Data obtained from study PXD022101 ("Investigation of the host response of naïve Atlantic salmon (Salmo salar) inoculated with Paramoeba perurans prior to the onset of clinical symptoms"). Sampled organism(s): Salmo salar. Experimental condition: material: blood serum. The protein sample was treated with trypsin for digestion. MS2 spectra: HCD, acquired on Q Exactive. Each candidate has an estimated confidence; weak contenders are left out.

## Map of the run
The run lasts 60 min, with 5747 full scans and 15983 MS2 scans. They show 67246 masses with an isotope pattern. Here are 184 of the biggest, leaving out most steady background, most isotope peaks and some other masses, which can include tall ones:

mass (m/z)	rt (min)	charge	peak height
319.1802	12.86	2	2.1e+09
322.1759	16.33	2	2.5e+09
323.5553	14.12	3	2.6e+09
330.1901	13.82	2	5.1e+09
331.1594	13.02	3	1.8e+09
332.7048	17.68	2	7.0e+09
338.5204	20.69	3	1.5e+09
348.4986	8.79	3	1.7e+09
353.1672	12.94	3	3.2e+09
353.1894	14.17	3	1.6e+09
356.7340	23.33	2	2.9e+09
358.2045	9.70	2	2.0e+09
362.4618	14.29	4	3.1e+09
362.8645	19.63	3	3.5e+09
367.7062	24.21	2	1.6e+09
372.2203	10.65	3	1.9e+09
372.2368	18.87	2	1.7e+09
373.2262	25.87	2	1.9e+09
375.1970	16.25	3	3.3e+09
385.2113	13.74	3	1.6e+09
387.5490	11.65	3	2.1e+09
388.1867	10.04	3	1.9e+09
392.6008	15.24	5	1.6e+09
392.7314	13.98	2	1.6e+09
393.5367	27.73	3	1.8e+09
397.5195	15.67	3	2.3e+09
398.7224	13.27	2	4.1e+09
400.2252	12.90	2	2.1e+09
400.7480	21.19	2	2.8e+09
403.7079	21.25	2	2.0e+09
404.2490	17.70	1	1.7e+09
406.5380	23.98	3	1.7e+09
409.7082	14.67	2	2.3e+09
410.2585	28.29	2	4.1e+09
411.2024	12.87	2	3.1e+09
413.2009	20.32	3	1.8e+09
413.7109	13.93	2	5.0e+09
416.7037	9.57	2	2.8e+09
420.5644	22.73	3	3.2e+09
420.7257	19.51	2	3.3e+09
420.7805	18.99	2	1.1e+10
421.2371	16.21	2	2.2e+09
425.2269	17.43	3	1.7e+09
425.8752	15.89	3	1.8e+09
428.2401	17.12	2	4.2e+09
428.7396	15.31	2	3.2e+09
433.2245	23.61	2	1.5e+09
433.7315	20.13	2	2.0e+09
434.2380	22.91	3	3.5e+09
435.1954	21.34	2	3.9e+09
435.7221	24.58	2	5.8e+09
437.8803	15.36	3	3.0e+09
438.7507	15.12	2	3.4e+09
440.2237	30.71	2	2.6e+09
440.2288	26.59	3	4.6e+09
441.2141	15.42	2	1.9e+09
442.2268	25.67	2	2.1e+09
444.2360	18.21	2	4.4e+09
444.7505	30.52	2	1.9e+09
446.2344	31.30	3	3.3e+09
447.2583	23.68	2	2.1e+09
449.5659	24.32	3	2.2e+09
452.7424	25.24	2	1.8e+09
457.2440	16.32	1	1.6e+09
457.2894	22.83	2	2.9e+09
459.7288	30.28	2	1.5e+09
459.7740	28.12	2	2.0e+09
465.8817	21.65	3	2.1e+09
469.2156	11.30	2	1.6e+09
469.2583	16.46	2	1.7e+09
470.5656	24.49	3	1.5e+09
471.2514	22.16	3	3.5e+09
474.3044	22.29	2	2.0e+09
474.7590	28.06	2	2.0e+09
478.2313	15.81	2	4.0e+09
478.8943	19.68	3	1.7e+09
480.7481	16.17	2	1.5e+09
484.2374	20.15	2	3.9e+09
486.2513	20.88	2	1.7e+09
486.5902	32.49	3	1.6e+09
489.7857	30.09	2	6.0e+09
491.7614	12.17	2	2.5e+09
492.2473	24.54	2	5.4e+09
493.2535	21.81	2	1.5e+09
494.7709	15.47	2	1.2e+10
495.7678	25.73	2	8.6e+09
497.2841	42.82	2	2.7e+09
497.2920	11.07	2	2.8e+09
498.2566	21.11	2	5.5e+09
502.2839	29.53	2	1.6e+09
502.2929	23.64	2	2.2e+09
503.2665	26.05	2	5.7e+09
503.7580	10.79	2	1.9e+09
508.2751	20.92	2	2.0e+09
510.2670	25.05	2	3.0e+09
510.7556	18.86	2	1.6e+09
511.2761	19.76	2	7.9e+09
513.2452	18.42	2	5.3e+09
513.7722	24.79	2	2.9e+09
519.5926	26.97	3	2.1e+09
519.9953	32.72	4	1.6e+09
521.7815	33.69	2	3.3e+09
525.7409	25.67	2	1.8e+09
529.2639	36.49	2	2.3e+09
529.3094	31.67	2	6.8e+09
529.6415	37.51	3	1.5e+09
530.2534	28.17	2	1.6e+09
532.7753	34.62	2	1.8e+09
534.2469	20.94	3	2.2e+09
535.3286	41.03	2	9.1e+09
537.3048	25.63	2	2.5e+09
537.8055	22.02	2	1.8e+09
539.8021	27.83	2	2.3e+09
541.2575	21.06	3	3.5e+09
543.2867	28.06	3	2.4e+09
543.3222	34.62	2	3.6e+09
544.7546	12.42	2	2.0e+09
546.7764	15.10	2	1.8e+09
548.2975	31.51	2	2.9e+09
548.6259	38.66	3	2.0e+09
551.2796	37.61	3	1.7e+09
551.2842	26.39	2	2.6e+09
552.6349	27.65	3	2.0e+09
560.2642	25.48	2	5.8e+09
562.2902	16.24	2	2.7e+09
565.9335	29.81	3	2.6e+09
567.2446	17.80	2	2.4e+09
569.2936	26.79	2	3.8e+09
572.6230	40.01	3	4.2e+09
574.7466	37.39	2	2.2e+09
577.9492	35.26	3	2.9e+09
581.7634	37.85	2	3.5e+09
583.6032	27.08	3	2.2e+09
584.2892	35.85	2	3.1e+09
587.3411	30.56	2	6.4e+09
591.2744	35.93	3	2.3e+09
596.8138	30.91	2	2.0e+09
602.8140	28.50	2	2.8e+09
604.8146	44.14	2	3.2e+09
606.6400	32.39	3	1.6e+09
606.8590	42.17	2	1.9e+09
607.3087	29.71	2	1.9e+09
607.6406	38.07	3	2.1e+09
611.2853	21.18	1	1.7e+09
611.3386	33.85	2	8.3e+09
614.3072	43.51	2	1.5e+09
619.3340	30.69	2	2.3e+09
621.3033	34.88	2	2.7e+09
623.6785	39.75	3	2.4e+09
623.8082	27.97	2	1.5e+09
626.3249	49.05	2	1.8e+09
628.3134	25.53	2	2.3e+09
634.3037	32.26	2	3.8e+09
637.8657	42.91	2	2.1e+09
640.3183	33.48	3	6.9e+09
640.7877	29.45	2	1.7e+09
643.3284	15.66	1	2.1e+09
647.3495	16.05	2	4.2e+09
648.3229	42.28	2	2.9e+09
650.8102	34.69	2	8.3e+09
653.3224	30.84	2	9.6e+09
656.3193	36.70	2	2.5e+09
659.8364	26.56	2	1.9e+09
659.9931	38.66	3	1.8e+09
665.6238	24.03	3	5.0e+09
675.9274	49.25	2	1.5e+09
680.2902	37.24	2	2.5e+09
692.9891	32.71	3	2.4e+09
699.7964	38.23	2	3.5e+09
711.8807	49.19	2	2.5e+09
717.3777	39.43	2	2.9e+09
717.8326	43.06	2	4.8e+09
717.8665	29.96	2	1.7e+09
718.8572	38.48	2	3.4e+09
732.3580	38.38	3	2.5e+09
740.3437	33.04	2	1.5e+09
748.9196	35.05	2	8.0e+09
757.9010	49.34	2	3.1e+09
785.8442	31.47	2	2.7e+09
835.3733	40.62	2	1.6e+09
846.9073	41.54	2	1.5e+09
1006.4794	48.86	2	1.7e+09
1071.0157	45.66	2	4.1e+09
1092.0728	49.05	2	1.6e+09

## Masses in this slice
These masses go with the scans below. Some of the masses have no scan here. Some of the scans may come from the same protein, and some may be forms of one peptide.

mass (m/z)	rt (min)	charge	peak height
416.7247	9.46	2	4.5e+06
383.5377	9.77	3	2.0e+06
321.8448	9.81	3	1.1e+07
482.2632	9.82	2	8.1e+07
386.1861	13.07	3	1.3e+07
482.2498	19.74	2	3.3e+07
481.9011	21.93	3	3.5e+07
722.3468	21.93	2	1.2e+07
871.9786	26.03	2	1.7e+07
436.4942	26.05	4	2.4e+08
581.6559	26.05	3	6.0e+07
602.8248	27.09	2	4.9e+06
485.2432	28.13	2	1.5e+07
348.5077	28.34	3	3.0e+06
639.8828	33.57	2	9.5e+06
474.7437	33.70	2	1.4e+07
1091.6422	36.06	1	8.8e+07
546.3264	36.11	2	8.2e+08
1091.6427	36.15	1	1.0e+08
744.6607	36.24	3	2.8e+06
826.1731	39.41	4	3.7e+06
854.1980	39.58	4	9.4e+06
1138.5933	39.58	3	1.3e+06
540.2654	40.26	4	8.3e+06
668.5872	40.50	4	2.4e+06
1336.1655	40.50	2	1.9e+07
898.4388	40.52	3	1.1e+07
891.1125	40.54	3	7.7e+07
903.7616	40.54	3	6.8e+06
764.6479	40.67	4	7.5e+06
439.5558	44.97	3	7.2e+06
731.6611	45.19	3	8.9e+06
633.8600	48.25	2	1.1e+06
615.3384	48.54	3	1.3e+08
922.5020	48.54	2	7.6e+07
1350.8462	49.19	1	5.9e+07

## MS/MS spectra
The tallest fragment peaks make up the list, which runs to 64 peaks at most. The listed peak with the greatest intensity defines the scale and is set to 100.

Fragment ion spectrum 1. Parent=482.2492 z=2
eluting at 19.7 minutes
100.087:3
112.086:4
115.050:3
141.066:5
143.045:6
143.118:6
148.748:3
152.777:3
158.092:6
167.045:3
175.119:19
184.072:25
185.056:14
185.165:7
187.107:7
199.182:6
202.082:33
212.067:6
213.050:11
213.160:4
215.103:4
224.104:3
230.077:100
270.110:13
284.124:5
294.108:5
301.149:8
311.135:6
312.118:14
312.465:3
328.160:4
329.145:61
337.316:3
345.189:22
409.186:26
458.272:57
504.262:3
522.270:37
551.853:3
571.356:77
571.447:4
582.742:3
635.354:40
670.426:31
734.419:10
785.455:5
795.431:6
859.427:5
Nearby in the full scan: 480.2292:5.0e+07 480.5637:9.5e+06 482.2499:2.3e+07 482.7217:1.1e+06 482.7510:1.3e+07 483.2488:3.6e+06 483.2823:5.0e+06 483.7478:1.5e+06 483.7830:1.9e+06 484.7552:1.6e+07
Assignment: NDVLISM[Oxidation]R
Probability correct: 0.99
Next best: none close
Peaks accounted for:
b2: 230.077
y5-CH4SO: 571.356
b3: 329.145
y4-CH4SO: 458.272
y5: 635.354
y4: 522.270
a2: 202.082
y6-CH4SO: 670.426
y3: 409.186
y3-CH4SO: 345.189
y1: 175.119
b3-NH3: 312.118
b2-NH3: 213.050
y6: 734.419
a3: 301.149
VL-CO internal: 185.165
DV-CO internal: 187.107
b2-H2O: 212.067
b3-H2O: 311.135
y1-NH3: 158.092
y7-CH4SO: 785.455
VL internal: 213.160
DV internal: 215.103
R-NH3 immonium: 112.086
y4-H2O: 504.262

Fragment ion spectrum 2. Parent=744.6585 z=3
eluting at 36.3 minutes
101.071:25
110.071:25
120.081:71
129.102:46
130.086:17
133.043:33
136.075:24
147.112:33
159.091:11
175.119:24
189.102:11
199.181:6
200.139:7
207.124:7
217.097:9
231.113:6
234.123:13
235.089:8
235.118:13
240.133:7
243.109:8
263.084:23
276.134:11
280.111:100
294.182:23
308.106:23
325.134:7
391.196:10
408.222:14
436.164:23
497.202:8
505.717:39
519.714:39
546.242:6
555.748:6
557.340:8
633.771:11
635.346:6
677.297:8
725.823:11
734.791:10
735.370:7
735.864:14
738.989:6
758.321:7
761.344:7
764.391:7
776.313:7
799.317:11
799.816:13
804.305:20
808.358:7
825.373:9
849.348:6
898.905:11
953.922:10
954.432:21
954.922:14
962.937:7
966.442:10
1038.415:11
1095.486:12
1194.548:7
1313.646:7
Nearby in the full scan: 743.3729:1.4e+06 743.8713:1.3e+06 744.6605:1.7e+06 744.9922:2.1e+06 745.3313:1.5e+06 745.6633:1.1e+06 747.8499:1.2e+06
Assignment: no peptide assigned

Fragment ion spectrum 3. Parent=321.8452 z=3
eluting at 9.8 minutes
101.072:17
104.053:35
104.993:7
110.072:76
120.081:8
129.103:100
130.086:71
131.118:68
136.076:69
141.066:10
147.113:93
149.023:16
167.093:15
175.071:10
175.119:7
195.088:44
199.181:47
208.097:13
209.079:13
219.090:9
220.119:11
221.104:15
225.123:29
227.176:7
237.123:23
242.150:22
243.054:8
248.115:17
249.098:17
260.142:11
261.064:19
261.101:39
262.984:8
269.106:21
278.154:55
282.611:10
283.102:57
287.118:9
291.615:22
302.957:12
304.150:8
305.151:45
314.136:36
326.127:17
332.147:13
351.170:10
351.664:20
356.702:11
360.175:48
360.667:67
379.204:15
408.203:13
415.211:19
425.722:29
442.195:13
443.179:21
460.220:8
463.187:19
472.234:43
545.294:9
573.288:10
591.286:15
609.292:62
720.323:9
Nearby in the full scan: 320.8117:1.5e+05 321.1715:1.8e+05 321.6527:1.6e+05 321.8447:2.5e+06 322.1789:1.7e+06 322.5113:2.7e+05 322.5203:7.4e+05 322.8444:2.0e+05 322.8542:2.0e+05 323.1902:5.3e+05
Assignment: ILQHGHMK
Probability correct: 0.99
Next best: none close
Peaks accounted for:
y1-H2O: 129.103
y1: 147.113
H immonium: 110.072
y1-NH3: 130.086
y6-NH3++: 360.667
y5: 609.292
y2: 278.154
a2: 199.181
y5++: 305.151
y4: 472.234
M immonium: 104.053
y7++: 425.722
HGHM internal: 463.187
y3: 415.211
GHM internal: 326.127
Q immonium: 101.072
HGH internal: 332.147
y2-H2O: 260.142
y6-NH3: 720.323
b2: 227.176

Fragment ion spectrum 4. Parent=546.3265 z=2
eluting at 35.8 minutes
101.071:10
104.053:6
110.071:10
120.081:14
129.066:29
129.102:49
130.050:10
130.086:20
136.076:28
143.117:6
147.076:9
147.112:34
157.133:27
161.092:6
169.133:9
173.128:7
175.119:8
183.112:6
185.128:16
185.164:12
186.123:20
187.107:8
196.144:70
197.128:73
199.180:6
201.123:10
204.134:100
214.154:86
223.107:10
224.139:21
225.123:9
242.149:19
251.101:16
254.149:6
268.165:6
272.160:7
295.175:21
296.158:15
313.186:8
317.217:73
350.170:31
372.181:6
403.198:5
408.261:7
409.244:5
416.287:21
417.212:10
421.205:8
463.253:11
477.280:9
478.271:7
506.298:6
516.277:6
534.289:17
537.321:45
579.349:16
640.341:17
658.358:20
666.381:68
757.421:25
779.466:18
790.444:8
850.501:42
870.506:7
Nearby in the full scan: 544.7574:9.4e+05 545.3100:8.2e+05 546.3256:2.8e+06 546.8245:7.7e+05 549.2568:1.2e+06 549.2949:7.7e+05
Assignment: QIALSYVIGK
Probability correct: 0.99
Next best: none close
Peaks accounted for:
y2: 204.134
a2: 214.154
y3: 317.217
y6: 666.381
y1-H2O: 129.102
p-H2O++: 537.321
y8: 850.501
y1: 147.112
SYV internal: 350.170
Y immonium: 136.076
IA-CO internal: 157.133
b7-H2O: 757.421
b2-H2O: 224.139
y4: 416.287
b3-H2O: 295.175
b6-H2O: 658.358
y2-H2O: 186.123
y1-NH3: 130.086
b2: 242.149
y7: 779.466
y5: 579.349
SY internal: 251.101
IA internal: 185.128
b3-NH3: 296.158
LSYV internal: 463.253
SY-CO internal: 223.107
a1: 101.071
LS internal: 201.123
b2-NH3: 225.123
y2-NH3: 187.107
b3: 313.186
ALS internal: 272.160
b4-H2O: 408.261
b8-H2O: 870.506
LS-CO internal: 173.128
LS-H2O internal: 183.112
ALS-H2O internal: 254.149
b4-NH3: 409.244

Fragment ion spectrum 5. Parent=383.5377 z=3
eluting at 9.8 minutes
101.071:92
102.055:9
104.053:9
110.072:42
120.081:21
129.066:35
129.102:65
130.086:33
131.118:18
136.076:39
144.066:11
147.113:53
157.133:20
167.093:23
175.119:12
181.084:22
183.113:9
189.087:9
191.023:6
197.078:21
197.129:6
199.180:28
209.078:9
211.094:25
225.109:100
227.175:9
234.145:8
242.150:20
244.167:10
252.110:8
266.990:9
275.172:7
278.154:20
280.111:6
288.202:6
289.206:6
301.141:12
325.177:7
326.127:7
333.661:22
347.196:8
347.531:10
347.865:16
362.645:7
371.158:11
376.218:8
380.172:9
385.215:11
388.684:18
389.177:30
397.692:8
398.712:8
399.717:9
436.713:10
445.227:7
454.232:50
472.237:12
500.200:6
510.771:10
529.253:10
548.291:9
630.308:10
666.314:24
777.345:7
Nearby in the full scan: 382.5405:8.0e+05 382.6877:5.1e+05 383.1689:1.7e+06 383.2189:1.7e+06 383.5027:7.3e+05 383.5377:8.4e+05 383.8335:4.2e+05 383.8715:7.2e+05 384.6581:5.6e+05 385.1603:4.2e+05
Against scan 3, the neutral mass is about 185.08 Da heavier. Recurring here: that scan's y1 and y2. Moved by the same mass, divided by the ion's charge: scan 3's y5++ to 397.692 (y6++ here).
Assignment: GAILQHGH[Carbamidomethyl]MK
Probability correct: 0.55
Next best: GAILQH[Carbamidomethyl]GHMK - 0.20
Peaks accounted for (best match):
a2: 101.071
y1-H2O: 129.102
y1: 147.113
y7++: 454.232
H immonium: 110.072
b2: 129.066
y1-NH3: 130.086
y6-NH3++: 389.177
IL-CO internal: 199.180
y5: 666.314
y5++: 333.661
y2: 278.154
b3: 242.150
y3: 472.237
y4: 529.253
y8++: 510.771
M immonium: 104.053
IL internal: 227.175
y6++: 397.692
GH[Carbamidomethyl] internal: 252.110
y6-NH3: 777.345
H[Carbamidomethyl]M internal: 326.127

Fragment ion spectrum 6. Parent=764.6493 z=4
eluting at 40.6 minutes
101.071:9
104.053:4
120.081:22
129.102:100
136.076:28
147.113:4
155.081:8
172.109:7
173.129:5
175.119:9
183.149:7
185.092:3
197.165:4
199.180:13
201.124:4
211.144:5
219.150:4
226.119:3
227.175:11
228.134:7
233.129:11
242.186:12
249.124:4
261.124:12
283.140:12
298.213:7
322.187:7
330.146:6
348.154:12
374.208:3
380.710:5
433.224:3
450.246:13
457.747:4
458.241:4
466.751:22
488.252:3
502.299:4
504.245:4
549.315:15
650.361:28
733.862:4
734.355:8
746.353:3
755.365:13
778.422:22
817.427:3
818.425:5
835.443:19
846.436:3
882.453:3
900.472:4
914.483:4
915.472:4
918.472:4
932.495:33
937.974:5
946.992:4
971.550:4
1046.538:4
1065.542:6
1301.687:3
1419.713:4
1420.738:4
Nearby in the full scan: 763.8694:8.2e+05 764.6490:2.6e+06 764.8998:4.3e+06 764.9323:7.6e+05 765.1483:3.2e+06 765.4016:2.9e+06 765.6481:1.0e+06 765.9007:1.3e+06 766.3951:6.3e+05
Assignment: IKPYSPMTFVQTDKPIYNPGQTVQFR
Probability correct: 0.98
Next best: none close
Peaks accounted for:
y8: 932.495
Y immonium: 136.076
y5: 650.361
y6: 778.422
F immonium: 120.081
y8++: 466.751
y7: 835.443
y4: 549.315
y3: 450.246
b2: 242.186
PGQ internal: 283.140
PYS internal: 348.154
PY internal: 261.124
PY-CO internal: 233.129
Q immonium: 101.071
y1: 175.119
PG internal: 155.081
VQ internal: 228.134
y2: 322.187
PI-CO internal: 183.149
PMT internal: 330.146
b9: 1065.542
y6-H2O++: 380.710
y16-NH3++: 937.974
PI internal: 211.144
TV-CO internal: 173.129
y8-NH3++: 458.241
y8-NH3: 915.472
TV internal: 201.124
b4: 502.299
b8: 918.472
y8-H2O: 914.483
y9: 1046.538
M immonium: 104.053
y8-H2O++: 457.747
b8-H2O: 900.472
TF internal: 249.124
PIY internal: 374.208
y3-NH3: 433.224
b7: 817.427
y15++: 882.453
PIYN internal: 488.252
SP internal: 185.092

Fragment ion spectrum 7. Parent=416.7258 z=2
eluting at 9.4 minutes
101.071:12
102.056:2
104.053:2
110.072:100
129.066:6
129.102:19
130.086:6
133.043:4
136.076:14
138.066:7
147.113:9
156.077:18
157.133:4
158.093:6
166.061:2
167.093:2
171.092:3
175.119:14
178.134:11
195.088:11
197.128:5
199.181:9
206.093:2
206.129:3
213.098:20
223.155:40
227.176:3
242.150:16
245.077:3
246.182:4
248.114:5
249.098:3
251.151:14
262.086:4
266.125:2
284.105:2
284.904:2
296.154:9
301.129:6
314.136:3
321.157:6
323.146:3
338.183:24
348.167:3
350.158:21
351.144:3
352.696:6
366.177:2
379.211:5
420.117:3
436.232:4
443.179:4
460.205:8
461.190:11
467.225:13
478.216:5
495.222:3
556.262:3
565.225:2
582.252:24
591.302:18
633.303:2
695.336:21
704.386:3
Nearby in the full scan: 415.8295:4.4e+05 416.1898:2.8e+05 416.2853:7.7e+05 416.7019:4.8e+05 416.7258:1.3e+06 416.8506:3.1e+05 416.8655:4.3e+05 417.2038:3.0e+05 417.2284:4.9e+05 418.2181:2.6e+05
Assignment: GAILQHGH
Probability correct: 0.99
Next best: none close
Peaks accounted for:
H immonium: 110.072
y3: 350.158
y2: 213.098
y1: 156.077
y5: 591.302
b3: 242.150
a2: 101.071
y2-H2O: 195.088
y4-NH3: 461.190
y5++: 296.154
IL-CO internal: 199.181
y4-H2O: 460.205
y1-H2O: 138.066
b2: 129.066
y6++: 352.696
y4: 478.216
LQH internal: 379.211
LQHG internal: 436.232
y6: 704.386
IL internal: 227.176
QHG internal: 323.146
QH internal: 266.125

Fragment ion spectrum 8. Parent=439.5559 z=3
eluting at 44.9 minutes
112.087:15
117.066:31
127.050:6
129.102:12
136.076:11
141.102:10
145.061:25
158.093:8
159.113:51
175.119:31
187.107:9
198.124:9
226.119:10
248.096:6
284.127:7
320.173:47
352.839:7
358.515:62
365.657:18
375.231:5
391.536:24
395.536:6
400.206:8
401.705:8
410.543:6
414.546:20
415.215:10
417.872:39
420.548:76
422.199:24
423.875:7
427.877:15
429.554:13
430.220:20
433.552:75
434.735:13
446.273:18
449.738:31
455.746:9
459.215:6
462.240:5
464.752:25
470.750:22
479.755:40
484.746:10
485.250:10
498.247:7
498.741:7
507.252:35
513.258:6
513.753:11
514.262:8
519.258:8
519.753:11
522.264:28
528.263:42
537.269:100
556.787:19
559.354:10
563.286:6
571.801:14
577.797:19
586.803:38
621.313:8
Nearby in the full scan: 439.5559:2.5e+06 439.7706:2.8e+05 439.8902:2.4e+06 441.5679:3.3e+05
Assignment: no confident match

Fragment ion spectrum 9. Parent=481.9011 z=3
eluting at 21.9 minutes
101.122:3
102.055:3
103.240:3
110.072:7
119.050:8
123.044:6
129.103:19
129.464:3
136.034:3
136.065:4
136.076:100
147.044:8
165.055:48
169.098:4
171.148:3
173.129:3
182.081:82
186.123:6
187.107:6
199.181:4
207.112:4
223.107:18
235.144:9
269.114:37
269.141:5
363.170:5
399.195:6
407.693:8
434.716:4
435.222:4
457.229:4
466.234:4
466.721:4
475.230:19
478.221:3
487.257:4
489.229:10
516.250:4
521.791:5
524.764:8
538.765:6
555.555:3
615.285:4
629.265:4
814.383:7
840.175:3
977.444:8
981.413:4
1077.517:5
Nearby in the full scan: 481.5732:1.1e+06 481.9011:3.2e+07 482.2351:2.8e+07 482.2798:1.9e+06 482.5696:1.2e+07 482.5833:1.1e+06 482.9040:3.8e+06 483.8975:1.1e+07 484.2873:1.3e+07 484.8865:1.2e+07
Assignment: GKEYHQAYVVSY
Probability correct: 0.99
Next best: none close
Peaks accounted for:
Y immonium: 136.076
y1: 182.081
y2: 269.114
y8-NH3++: 475.230
b8++: 489.229
b7++: 407.693
b8: 977.444
b7: 814.383
H immonium: 110.072
VS internal: 187.107
b2: 186.123
b9++: 538.765
b6-H2O++: 363.170
b2-NH3: 169.098
b5: 615.285
b4: 478.221
E immonium: 102.055

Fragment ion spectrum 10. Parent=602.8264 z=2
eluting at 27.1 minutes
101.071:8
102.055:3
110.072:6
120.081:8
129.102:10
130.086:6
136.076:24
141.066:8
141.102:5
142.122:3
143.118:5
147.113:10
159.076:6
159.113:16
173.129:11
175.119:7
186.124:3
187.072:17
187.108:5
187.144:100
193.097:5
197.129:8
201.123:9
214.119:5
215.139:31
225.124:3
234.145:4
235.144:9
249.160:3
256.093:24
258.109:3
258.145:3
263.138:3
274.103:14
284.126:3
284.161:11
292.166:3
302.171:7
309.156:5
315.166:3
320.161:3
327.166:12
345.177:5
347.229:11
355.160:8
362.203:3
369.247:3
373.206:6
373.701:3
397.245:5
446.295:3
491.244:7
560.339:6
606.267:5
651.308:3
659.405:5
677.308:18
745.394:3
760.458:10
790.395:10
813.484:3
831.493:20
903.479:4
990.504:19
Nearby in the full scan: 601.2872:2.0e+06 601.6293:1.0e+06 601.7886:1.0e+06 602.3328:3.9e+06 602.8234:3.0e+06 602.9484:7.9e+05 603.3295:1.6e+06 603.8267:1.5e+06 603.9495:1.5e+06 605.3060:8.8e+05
Assignment: TISLIADEQSK
Probability correct: 0.99
Next best: none close
Peaks accounted for:
a2: 187.144
b2: 215.139
y9: 990.504
y6: 677.308
AD internal: 187.072
b3-H2O: 284.161
IS-CO internal: 173.129
y1-H2O: 129.102
y1: 147.113
y7: 790.395
IS internal: 201.123
Q immonium: 101.071
b2-H2O: 197.129
b3: 302.171
y4: 491.244
AD-CO internal: 159.076
y1-NH3: 130.086
b4-H2O: 397.245
y3-NH3: 345.177
y5: 606.267
y2: 234.145
y8: 903.479
EQ internal: 258.109
E immonium: 102.055
y3: 362.203

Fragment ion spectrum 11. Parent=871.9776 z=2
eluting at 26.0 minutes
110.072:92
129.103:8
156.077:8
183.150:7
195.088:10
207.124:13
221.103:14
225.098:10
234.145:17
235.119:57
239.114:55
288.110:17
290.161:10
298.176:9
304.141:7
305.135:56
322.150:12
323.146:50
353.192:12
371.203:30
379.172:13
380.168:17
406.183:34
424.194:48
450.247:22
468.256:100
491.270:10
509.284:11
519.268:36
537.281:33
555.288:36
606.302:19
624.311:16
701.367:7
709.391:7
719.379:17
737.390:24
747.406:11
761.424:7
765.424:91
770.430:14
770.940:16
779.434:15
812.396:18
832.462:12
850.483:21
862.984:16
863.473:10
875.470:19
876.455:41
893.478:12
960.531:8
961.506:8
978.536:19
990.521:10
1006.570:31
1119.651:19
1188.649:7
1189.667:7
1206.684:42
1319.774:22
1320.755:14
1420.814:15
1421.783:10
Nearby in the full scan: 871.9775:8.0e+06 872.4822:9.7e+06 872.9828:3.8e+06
Assignment: GQHTLSLIQPISPHSK
Probability correct: 0.99
Next best: none close
Peaks accounted for:
y4: 468.256
H immonium: 110.072
y7: 765.424
PH internal: 235.119
b3-H2O: 305.135
HT internal: 239.114
b3: 323.146
b4: 424.194
y11: 1206.684
y8-NH3: 876.455
y5: 555.288
b5-H2O: 519.268
b4-H2O: 406.183
b5: 537.281
y9: 1006.570
y3: 371.203
b7: 737.390
y4-H2O: 450.247
y12: 1319.774
b8: 850.483
b9: 978.536
b6-H2O: 606.302
y8-H2O: 875.470
y10: 1119.651
y2: 234.145
b7-H2O: 719.379
p-H2O++: 862.984
b6: 624.311
y13: 1420.814
y14++: 779.434
y14-H2O++: 770.430
HT-H2O internal: 221.103
PH-CO internal: 207.124
y8: 893.478
SPH internal: 322.150
y3-H2O: 353.192
b8-H2O: 832.462
a5: 509.284
HS internal: 225.098
p-NH3++: 863.473
PIS internal: 298.176
y1-H2O: 129.103
b9-NH3: 961.506
b9-H2O: 960.531
y11-NH3: 1189.667
SPH-H2O internal: 304.141

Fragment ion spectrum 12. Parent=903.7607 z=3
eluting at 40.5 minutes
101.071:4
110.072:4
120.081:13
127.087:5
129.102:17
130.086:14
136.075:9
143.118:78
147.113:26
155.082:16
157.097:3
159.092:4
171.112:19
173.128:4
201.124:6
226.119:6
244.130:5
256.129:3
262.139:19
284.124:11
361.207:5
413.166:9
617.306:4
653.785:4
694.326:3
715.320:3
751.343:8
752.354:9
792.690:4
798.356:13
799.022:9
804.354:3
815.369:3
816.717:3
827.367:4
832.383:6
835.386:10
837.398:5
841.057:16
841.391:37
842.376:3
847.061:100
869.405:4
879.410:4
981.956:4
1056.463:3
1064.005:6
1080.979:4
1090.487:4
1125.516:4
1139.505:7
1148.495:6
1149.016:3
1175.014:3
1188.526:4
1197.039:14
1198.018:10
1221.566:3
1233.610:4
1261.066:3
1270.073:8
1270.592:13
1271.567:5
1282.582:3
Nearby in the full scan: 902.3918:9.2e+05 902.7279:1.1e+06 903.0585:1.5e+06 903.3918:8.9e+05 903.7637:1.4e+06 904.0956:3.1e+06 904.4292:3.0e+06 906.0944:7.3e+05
Assignment: not identified

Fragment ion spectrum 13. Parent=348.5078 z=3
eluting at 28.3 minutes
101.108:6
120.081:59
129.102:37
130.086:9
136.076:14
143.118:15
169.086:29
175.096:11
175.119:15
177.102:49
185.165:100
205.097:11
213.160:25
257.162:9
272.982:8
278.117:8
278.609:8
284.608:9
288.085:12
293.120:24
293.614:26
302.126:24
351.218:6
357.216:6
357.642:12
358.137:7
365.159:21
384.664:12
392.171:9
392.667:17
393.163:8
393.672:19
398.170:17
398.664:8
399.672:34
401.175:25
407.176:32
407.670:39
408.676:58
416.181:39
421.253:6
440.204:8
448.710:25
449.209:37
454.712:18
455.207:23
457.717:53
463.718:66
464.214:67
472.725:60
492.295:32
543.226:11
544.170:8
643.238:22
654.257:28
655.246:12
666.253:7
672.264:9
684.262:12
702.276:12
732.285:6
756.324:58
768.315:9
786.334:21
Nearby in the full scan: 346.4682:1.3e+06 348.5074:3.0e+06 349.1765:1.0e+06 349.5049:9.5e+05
Assignment: no peptide assigned

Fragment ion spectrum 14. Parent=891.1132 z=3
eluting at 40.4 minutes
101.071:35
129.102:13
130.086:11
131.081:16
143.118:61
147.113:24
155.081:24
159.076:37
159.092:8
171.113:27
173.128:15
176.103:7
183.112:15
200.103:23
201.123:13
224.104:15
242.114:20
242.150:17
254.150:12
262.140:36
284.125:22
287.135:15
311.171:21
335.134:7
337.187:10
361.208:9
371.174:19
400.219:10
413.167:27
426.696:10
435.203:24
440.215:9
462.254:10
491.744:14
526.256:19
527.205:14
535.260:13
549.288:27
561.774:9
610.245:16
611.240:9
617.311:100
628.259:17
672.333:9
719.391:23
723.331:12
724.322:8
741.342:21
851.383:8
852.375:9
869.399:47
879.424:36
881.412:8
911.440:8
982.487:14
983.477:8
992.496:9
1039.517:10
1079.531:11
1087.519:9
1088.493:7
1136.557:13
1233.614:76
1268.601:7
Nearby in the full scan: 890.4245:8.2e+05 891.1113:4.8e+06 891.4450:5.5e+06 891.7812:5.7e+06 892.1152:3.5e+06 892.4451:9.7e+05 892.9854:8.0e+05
Assignment: AVPGEENTLQLSAQPGSLC[Carbamidomethyl]GLSTVDK
Probability correct: 0.99
Next best: none close
Peaks accounted for:
y12++: 617.311
y12: 1233.614
a2: 143.118
SA internal: 159.076
y2: 262.140
y8: 879.424
Q immonium: 101.071
b2: 171.113
y5: 549.288
PGEE internal: 413.167
PG internal: 155.081
y1: 147.113
y7: 719.391
AQ internal: 200.103
PGE internal: 284.125
PGS internal: 242.114
PGEENT internal: 628.259
LQ internal: 242.150
SA-CO internal: 131.081
LS-H2O internal: 183.112
LS-CO internal: 173.128
SAQ internal: 287.135
PGS-H2O internal: 224.104
LS internal: 201.123
y1-H2O: 129.102
y11: 1136.557
VPG internal: 254.150
y1-NH3: 130.086
y10: 1079.531
QLSA internal: 400.219
y4: 462.254
y8++: 440.215
y13-H2O++: 672.333
y3: 361.208
b9: 911.440

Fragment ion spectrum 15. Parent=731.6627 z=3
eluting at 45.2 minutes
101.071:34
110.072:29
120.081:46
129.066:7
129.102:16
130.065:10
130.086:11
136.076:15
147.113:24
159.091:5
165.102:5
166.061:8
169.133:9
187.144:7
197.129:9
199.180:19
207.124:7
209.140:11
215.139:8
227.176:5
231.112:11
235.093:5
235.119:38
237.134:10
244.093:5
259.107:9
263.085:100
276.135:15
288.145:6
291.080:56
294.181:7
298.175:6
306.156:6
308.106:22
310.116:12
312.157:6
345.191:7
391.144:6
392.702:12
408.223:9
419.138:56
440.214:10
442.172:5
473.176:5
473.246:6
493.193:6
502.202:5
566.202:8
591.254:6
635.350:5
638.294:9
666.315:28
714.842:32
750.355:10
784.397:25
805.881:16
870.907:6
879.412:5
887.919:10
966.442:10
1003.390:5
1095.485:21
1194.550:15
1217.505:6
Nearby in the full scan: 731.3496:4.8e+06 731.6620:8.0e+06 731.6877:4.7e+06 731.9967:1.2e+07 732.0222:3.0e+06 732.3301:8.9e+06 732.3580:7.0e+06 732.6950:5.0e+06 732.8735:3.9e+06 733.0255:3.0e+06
Assignment: C[Pyro-carbamidomethyl]FQFQAPHVESDEVQNFK
Probability correct: 0.75
Next best: none close
Peaks accounted for:
a2: 263.085
b2: 291.080
b3: 419.138
F immonium: 120.081
PH internal: 235.119
Q immonium: 101.071
y12++: 714.842
H immonium: 110.072
y11++: 666.315
y1: 147.113
y9: 1095.485
y14-NH3++: 805.881
y1-H2O: 129.102
y10: 1194.550
FQ internal: 276.135
HV-CO internal: 209.140
y1-NH3: 130.086
y7++: 440.214
HV internal: 237.134
y15++: 887.919
y13++: 750.355
y8: 966.442
y3: 408.223
b4: 566.202
y2: 294.181
PH-CO internal: 207.124
APH internal: 306.156
a3: 391.144
y7: 879.412
y5: 635.350

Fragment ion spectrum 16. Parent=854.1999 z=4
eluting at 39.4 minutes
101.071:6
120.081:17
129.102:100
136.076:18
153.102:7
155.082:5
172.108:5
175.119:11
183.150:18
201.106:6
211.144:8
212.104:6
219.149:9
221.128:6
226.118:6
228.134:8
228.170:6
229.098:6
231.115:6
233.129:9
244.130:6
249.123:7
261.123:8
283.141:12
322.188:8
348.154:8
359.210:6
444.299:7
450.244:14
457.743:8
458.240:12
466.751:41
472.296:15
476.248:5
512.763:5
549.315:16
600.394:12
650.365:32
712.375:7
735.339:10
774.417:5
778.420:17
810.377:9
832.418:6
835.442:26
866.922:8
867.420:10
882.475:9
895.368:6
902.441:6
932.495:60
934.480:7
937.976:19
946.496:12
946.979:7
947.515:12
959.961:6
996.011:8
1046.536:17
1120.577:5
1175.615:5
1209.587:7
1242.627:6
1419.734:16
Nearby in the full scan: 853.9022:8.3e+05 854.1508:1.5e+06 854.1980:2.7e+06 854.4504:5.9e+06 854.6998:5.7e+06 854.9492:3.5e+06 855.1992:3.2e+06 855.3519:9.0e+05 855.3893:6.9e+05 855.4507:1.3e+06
Compared with scan 6, the neutral mass is about 358.20 Da heavier. Shared peaks include scan 6's y3, y4, y5, y6, y7, y8, y8++ and y9. Shifted by that mass: scan 6's b2 to 600.394 (b5 here), b7 to 1175.615 (b10 here).
Assignment: KVMIKPYSPMTFVQTDKPIYNPGQTVQFR
Probability correct: 0.99
Next best: none close
Peaks accounted for:
y8: 932.495
y8++: 466.751
y5: 650.365
y7: 835.442
y16-NH3++: 937.976
Y immonium: 136.076
y9: 1046.536
F immonium: 120.081
y6: 778.420
y12: 1419.734
y4: 549.315
b4: 472.296
y3: 450.244
PGQ internal: 283.141
y8-NH3++: 458.240
y16++: 946.496
b5: 600.394
y1: 175.119
PY-CO internal: 233.129
b4-NH3++: 228.134
b2-NH3: 211.144
y8-H2O++: 457.743
PYS internal: 348.154
y2: 322.188
y17++: 996.011
PY internal: 261.123
b12++: 712.375
a4: 444.299
TF internal: 249.123
y10: 1209.587
PM internal: 229.098
NP internal: 212.104
VM internal: 231.115
Q immonium: 101.071
TF-CO internal: 221.128
PM-CO internal: 201.106
b2: 228.170
b3: 359.210
DK internal: 244.130
y13++: 774.417
KPYS internal: 476.248
b10: 1175.615
PG internal: 155.082

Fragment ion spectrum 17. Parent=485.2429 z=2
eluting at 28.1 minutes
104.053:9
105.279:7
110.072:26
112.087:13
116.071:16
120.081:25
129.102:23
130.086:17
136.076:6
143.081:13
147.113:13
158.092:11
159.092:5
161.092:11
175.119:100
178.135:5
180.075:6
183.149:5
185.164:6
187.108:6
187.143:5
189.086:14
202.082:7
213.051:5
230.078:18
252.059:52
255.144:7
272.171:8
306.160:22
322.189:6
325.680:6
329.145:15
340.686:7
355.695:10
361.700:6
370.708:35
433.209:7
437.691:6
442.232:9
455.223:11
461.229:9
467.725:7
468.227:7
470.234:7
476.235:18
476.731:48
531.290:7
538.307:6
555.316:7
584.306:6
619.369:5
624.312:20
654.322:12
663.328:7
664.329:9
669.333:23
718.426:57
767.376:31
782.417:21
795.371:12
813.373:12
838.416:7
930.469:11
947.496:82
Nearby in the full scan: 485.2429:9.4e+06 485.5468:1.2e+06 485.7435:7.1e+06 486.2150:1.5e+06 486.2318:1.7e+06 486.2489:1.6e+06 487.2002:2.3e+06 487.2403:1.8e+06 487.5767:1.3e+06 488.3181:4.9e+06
Assignment: no confident match

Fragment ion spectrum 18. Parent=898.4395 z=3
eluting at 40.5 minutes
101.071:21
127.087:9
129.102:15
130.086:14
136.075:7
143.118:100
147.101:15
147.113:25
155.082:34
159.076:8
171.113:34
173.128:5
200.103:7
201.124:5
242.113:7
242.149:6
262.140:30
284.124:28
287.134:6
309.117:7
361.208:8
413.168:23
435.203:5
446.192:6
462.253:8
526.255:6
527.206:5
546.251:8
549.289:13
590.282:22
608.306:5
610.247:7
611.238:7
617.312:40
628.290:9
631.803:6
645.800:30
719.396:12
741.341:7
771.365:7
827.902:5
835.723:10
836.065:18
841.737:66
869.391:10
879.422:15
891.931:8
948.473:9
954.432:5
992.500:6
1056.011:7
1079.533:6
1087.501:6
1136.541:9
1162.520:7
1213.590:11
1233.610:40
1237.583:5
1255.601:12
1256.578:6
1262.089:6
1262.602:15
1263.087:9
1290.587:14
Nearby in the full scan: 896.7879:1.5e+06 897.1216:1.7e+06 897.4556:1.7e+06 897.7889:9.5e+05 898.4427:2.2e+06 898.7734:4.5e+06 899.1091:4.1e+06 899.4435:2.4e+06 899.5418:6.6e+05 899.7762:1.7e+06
Assignment: no reliable match

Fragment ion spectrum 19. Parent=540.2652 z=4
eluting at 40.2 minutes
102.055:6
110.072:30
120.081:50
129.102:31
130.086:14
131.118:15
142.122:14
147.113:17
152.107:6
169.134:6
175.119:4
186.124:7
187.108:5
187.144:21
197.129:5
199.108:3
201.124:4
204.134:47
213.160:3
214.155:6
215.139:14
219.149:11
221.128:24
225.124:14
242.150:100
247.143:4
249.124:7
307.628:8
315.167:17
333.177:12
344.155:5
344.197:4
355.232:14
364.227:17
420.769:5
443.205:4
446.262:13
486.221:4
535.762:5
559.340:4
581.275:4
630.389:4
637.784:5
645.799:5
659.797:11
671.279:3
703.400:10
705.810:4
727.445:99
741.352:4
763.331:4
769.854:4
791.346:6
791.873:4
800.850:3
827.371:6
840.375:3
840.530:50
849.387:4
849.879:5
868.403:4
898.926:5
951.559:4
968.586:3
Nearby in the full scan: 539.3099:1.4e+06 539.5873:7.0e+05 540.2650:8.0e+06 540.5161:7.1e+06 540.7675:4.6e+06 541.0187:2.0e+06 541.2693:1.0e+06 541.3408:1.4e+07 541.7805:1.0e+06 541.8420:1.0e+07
Assignment: LTFVDTPTIYEHGSIIEGK, carrying a calcium ion in place of two protons (+37.947 Da) at an undetermined site
Probability correct: 0.90
Next best: none close
Peaks accounted for:
F immonium: 120.081
y2: 204.134
y1-H2O: 129.102
H immonium: 110.072
a2: 187.144
y1: 147.113
y3-H2O: 315.167
b2: 215.139
y1-NH3: 130.086
y4: 446.262
y3: 333.177
y7: 703.400
y2-H2O: 186.124
b14-H2O++: 791.346
E immonium: 102.055
b2-H2O: 197.129
y16++: 898.926
y2-NH3: 187.108
p-H2O++++: 535.762
b3-H2O: 344.197
y13++: 741.352
y14++: 791.873
y5: 559.340
y15++: 849.387

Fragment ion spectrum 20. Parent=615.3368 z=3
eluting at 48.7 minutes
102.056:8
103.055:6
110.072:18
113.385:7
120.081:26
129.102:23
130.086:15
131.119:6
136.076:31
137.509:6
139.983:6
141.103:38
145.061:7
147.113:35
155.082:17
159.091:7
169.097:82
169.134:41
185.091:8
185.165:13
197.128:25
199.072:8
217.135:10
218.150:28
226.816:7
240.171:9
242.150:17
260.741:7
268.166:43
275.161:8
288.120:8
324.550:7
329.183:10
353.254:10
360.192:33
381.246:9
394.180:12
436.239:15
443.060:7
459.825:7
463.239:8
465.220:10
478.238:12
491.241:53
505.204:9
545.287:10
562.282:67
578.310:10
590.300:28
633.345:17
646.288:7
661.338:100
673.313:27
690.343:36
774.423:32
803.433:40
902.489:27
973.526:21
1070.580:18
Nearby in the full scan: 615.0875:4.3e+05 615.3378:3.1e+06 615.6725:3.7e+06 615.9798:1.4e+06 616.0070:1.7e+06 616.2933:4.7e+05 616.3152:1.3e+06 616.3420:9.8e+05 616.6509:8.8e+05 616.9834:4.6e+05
Assignment: PVYMVAIPAVIQAGSEAK
Probability correct: 0.99
Next best: none close
Peaks accounted for:
b6: 661.338
PA internal: 169.097
y6: 562.282
PAV internal: 268.166
a2: 169.134
y8: 803.433
PA-CO internal: 141.103
y7: 690.343
y1: 147.113
b3: 360.192
b7: 774.423
Y immonium: 136.076
b5: 590.300
y2: 218.150
y9: 902.489
y7-NH3: 673.313
b2: 197.128
y1-H2O: 129.102
y10: 973.526
y11: 1070.580
a6: 633.345
IQ internal: 242.150
y1-NH3: 130.086
VYM internal: 394.180
y3-H2O: 329.183
YMVA internal: 465.220
SEA internal: 288.120
E immonium: 102.056
GS internal: 145.061

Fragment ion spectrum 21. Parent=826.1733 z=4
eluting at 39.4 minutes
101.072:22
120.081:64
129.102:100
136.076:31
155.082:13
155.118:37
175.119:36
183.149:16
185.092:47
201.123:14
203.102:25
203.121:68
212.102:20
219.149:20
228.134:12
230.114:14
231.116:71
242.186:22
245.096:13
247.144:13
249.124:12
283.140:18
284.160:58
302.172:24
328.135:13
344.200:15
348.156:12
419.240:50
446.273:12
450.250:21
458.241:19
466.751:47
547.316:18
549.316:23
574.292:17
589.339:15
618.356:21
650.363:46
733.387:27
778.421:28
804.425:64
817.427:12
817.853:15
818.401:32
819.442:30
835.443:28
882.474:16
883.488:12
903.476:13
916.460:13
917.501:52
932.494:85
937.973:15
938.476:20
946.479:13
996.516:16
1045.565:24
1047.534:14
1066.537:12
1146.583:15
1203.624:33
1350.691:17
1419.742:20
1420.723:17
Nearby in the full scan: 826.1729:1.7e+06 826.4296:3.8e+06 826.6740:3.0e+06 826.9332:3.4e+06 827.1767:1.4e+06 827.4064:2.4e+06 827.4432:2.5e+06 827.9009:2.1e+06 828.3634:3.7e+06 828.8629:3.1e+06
Against scan 16, this peptide measures about 112.11 Da lighter. Recurring here: scan 16's y4, y5, y6, y7, y8, y8++, y12 and y16++.
Assignment: VMIKPYSPM[Oxidation]TFVQTDKPIYNPGQTVQFR
Probability correct: 0.90
Next best: none close
Peaks accounted for:
y8: 932.494
b2: 231.116
a2: 203.121
F immonium: 120.081
y8++: 466.751
SP internal: 185.092
y5: 650.363
y1: 175.119
Y immonium: 136.076
b7: 819.442
y7: 835.443
y6: 778.421
y4: 549.316
IK internal: 242.186
Q immonium: 101.072
y3: 450.250
NP internal: 212.102
y16-NH3++ isotope: 938.476
y12: 1419.742
FV-CO internal: 219.149
y8-NH3++: 458.241
PGQ internal: 283.140
b10-H2O: 1146.583
y16-NH3++: 937.973
b3: 344.200
QT internal: 230.114
TV internal: 201.123
y16++: 946.479
FV internal: 247.144
PM[Oxidation] internal: 245.096
PG internal: 155.082
PYS internal: 348.156
y7-H2O: 817.427
b4-NH3++: 228.134
TF internal: 249.124

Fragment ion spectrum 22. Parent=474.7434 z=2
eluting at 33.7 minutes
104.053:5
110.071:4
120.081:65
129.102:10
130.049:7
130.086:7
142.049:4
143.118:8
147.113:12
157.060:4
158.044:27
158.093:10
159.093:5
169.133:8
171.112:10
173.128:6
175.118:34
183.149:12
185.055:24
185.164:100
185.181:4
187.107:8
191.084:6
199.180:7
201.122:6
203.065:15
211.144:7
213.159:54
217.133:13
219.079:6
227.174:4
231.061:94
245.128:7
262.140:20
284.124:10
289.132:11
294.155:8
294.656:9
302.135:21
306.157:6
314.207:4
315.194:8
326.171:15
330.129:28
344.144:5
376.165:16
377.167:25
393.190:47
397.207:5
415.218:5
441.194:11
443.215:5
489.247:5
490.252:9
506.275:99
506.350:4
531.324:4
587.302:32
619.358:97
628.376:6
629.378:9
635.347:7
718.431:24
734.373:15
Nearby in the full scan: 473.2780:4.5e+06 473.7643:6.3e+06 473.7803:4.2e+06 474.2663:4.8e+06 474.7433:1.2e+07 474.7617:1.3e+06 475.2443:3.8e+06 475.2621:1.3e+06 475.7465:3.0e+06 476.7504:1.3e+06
Assignment: N[Deamidated]DVLISMR
Probability correct: 0.98
Next best: none close
Peaks accounted for:
VL-CO internal: 185.164
y4: 506.275
y5: 619.358
b2: 231.061
VL internal: 213.159
y3: 393.190
y1: 175.118
b3: 330.129
y6: 718.431
a3: 302.135
y3-NH3: 376.165
a2: 203.065
y2-NH3: 289.132
y1-NH3: 158.093
y4-NH3++: 245.128
LI-CO internal: 199.180
y2: 306.157
IS internal: 201.122
SM-CO internal: 191.084
SM internal: 219.079
IS-CO internal: 173.128
M immonium: 104.053
b4: 443.215
a4: 415.218
y4-NH3: 489.247
LI internal: 227.174
LIS internal: 314.207

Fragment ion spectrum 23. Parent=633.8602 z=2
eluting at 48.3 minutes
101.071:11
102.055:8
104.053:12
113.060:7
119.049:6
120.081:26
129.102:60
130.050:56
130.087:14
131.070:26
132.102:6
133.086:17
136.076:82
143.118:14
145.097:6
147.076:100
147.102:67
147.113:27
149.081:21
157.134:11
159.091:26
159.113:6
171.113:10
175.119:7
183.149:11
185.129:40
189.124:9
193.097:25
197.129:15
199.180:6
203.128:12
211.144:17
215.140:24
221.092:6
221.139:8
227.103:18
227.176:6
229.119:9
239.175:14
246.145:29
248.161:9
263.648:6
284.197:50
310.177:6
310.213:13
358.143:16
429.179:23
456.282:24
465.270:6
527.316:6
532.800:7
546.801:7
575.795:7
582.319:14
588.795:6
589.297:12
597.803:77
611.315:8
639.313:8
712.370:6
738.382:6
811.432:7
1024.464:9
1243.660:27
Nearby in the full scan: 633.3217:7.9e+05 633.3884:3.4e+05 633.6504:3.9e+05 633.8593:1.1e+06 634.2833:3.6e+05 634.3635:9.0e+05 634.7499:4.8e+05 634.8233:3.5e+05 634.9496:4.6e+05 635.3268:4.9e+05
Assignment: LAVVPEMAPLVQ
Probability correct: 0.98
Next best: none close
Peaks accounted for:
y1: 147.076
y1-NH3: 130.050
b3: 284.197
b2: 185.129
y2: 246.145
y4: 456.282
PEMA internal: 429.179
PEM internal: 358.143
PLV internal: 310.213
M immonium: 104.053
Q immonium: 101.071
a2: 157.134
y2-NH3: 229.119
PEMAPL internal: 639.313
E immonium: 102.055
b8: 811.432
y5: 527.316

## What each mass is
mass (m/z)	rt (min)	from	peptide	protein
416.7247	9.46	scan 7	GAILQHGH	Alpha-2-macroglobulin isoform X2 (A0ABM3FAW6)
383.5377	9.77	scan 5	GAILQHGH[Carbamidomethyl]MK (uncertain)	Alpha-2-macroglobulin isoform X2 (A0ABM3FAW6), if the peptide is right
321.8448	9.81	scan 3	ILQHGHMK	Alpha-2-macroglobulin isoform X2 (A0ABM3FAW6)
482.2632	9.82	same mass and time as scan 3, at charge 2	ILQHGHMK	Alpha-2-macroglobulin isoform X2 (A0ABM3FAW6)
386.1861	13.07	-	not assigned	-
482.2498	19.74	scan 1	NDVLISM[Oxidation]R	Alpha-2-macroglobulin isoform X2 (A0ABM3FAW6)
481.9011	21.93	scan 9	GKEYHQAYVVSY	a variant or close relative of Alpha-2-macroglobulin isoform X2 (A0ABM3FAW6)
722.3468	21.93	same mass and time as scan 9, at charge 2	GKEYHQAYVVSY	a variant or close relative of Alpha-2-macroglobulin isoform X2 (A0ABM3FAW6)
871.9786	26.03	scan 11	GQHTLSLIQPISPHSK	Alpha-2-macroglobulin isoform X2 (A0ABM3FAW6)
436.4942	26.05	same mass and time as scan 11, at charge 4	GQHTLSLIQPISPHSK	Alpha-2-macroglobulin isoform X2 (A0ABM3FAW6)
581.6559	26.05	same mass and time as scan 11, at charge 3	GQHTLSLIQPISPHSK	Alpha-2-macroglobulin isoform X2 (A0ABM3FAW6)
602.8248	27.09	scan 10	TISLIADEQSK	Alpha-2-macroglobulin isoform X2 (A0ABM3FAW6)
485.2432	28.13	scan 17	not assigned	-
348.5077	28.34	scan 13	not assigned	-
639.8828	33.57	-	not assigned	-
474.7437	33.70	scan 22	N[Deamidated]DVLISMR	Alpha-2-macroglobulin isoform X2 (A0ABM3FAW6)
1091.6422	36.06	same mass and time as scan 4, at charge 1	QIALSYVIGK	Alpha-2-macroglobulin isoform X2 (A0ABM3FAW6)
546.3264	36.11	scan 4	QIALSYVIGK	Alpha-2-macroglobulin isoform X2 (A0ABM3FAW6)
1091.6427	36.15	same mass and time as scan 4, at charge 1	QIALSYVIGK	Alpha-2-macroglobulin isoform X2 (A0ABM3FAW6)
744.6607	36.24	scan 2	not assigned	-
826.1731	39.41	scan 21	VMIKPYSPM[Oxidation]TFVQTDKPIYNPGQTVQFR	Alpha-2-macroglobulin isoform X2 (A0ABM3FAW6)
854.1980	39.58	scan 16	KVMIKPYSPMTFVQTDKPIYNPGQTVQFR	Alpha-2-macroglobulin isoform X2 (A0ABM3FAW6)
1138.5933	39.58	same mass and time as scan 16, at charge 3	KVMIKPYSPMTFVQTDKPIYNPGQTVQFR	Alpha-2-macroglobulin isoform X2 (A0ABM3FAW6)
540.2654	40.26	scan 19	LTFVDTPTIYEHGSIIEGK, carrying a calcium ion in place of two protons (+37.947 Da) at an undetermined site	Alpha-2-macroglobulin isoform X2 (A0ABM3FAW6)
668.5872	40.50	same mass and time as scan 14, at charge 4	AVPGEENTLQLSAQPGSLC[Carbamidomethyl]GLSTVDK	Alpha-2-macroglobulin isoform X2 (A0ABM3FAW6)
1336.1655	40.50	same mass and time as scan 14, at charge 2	AVPGEENTLQLSAQPGSLC[Carbamidomethyl]GLSTVDK	Alpha-2-macroglobulin isoform X2 (A0ABM3FAW6)
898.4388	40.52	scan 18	not assigned	-
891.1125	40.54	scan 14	AVPGEENTLQLSAQPGSLC[Carbamidomethyl]GLSTVDK	Alpha-2-macroglobulin isoform X2 (A0ABM3FAW6)
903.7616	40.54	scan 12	not assigned	-
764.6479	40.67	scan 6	IKPYSPMTFVQTDKPIYNPGQTVQFR	Alpha-2-macroglobulin isoform X2 (A0ABM3FAW6)
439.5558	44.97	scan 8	not assigned	-
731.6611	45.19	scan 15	C[Pyro-carbamidomethyl]FQFQAPHVESDEVQNFK (uncertain)	Alpha-2-macroglobulin isoform X2 (A0ABM3FAW6), if the peptide is right
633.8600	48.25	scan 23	LAVVPEMAPLVQ	Alpha-2-macroglobulin isoform X2 (A0ABM3FAW6)
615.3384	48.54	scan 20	PVYMVAIPAVIQAGSEAK	Alpha-2-macroglobulin isoform X2 (A0ABM3FAW6)
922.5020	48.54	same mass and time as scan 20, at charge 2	PVYMVAIPAVIQAGSEAK	Alpha-2-macroglobulin isoform X2 (A0ABM3FAW6)
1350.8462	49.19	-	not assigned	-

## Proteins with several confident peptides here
- Scans 1, 3, 4, 6, 7, 9, 10, 11, 14, 16, 19, 20, 21, 22 and 23: 14 peptides of Alpha-2-macroglobulin isoform X2 (LOC106612536, A0ABM3FAW6) or of its close relatives. Scans 5 and 15 may belong here too.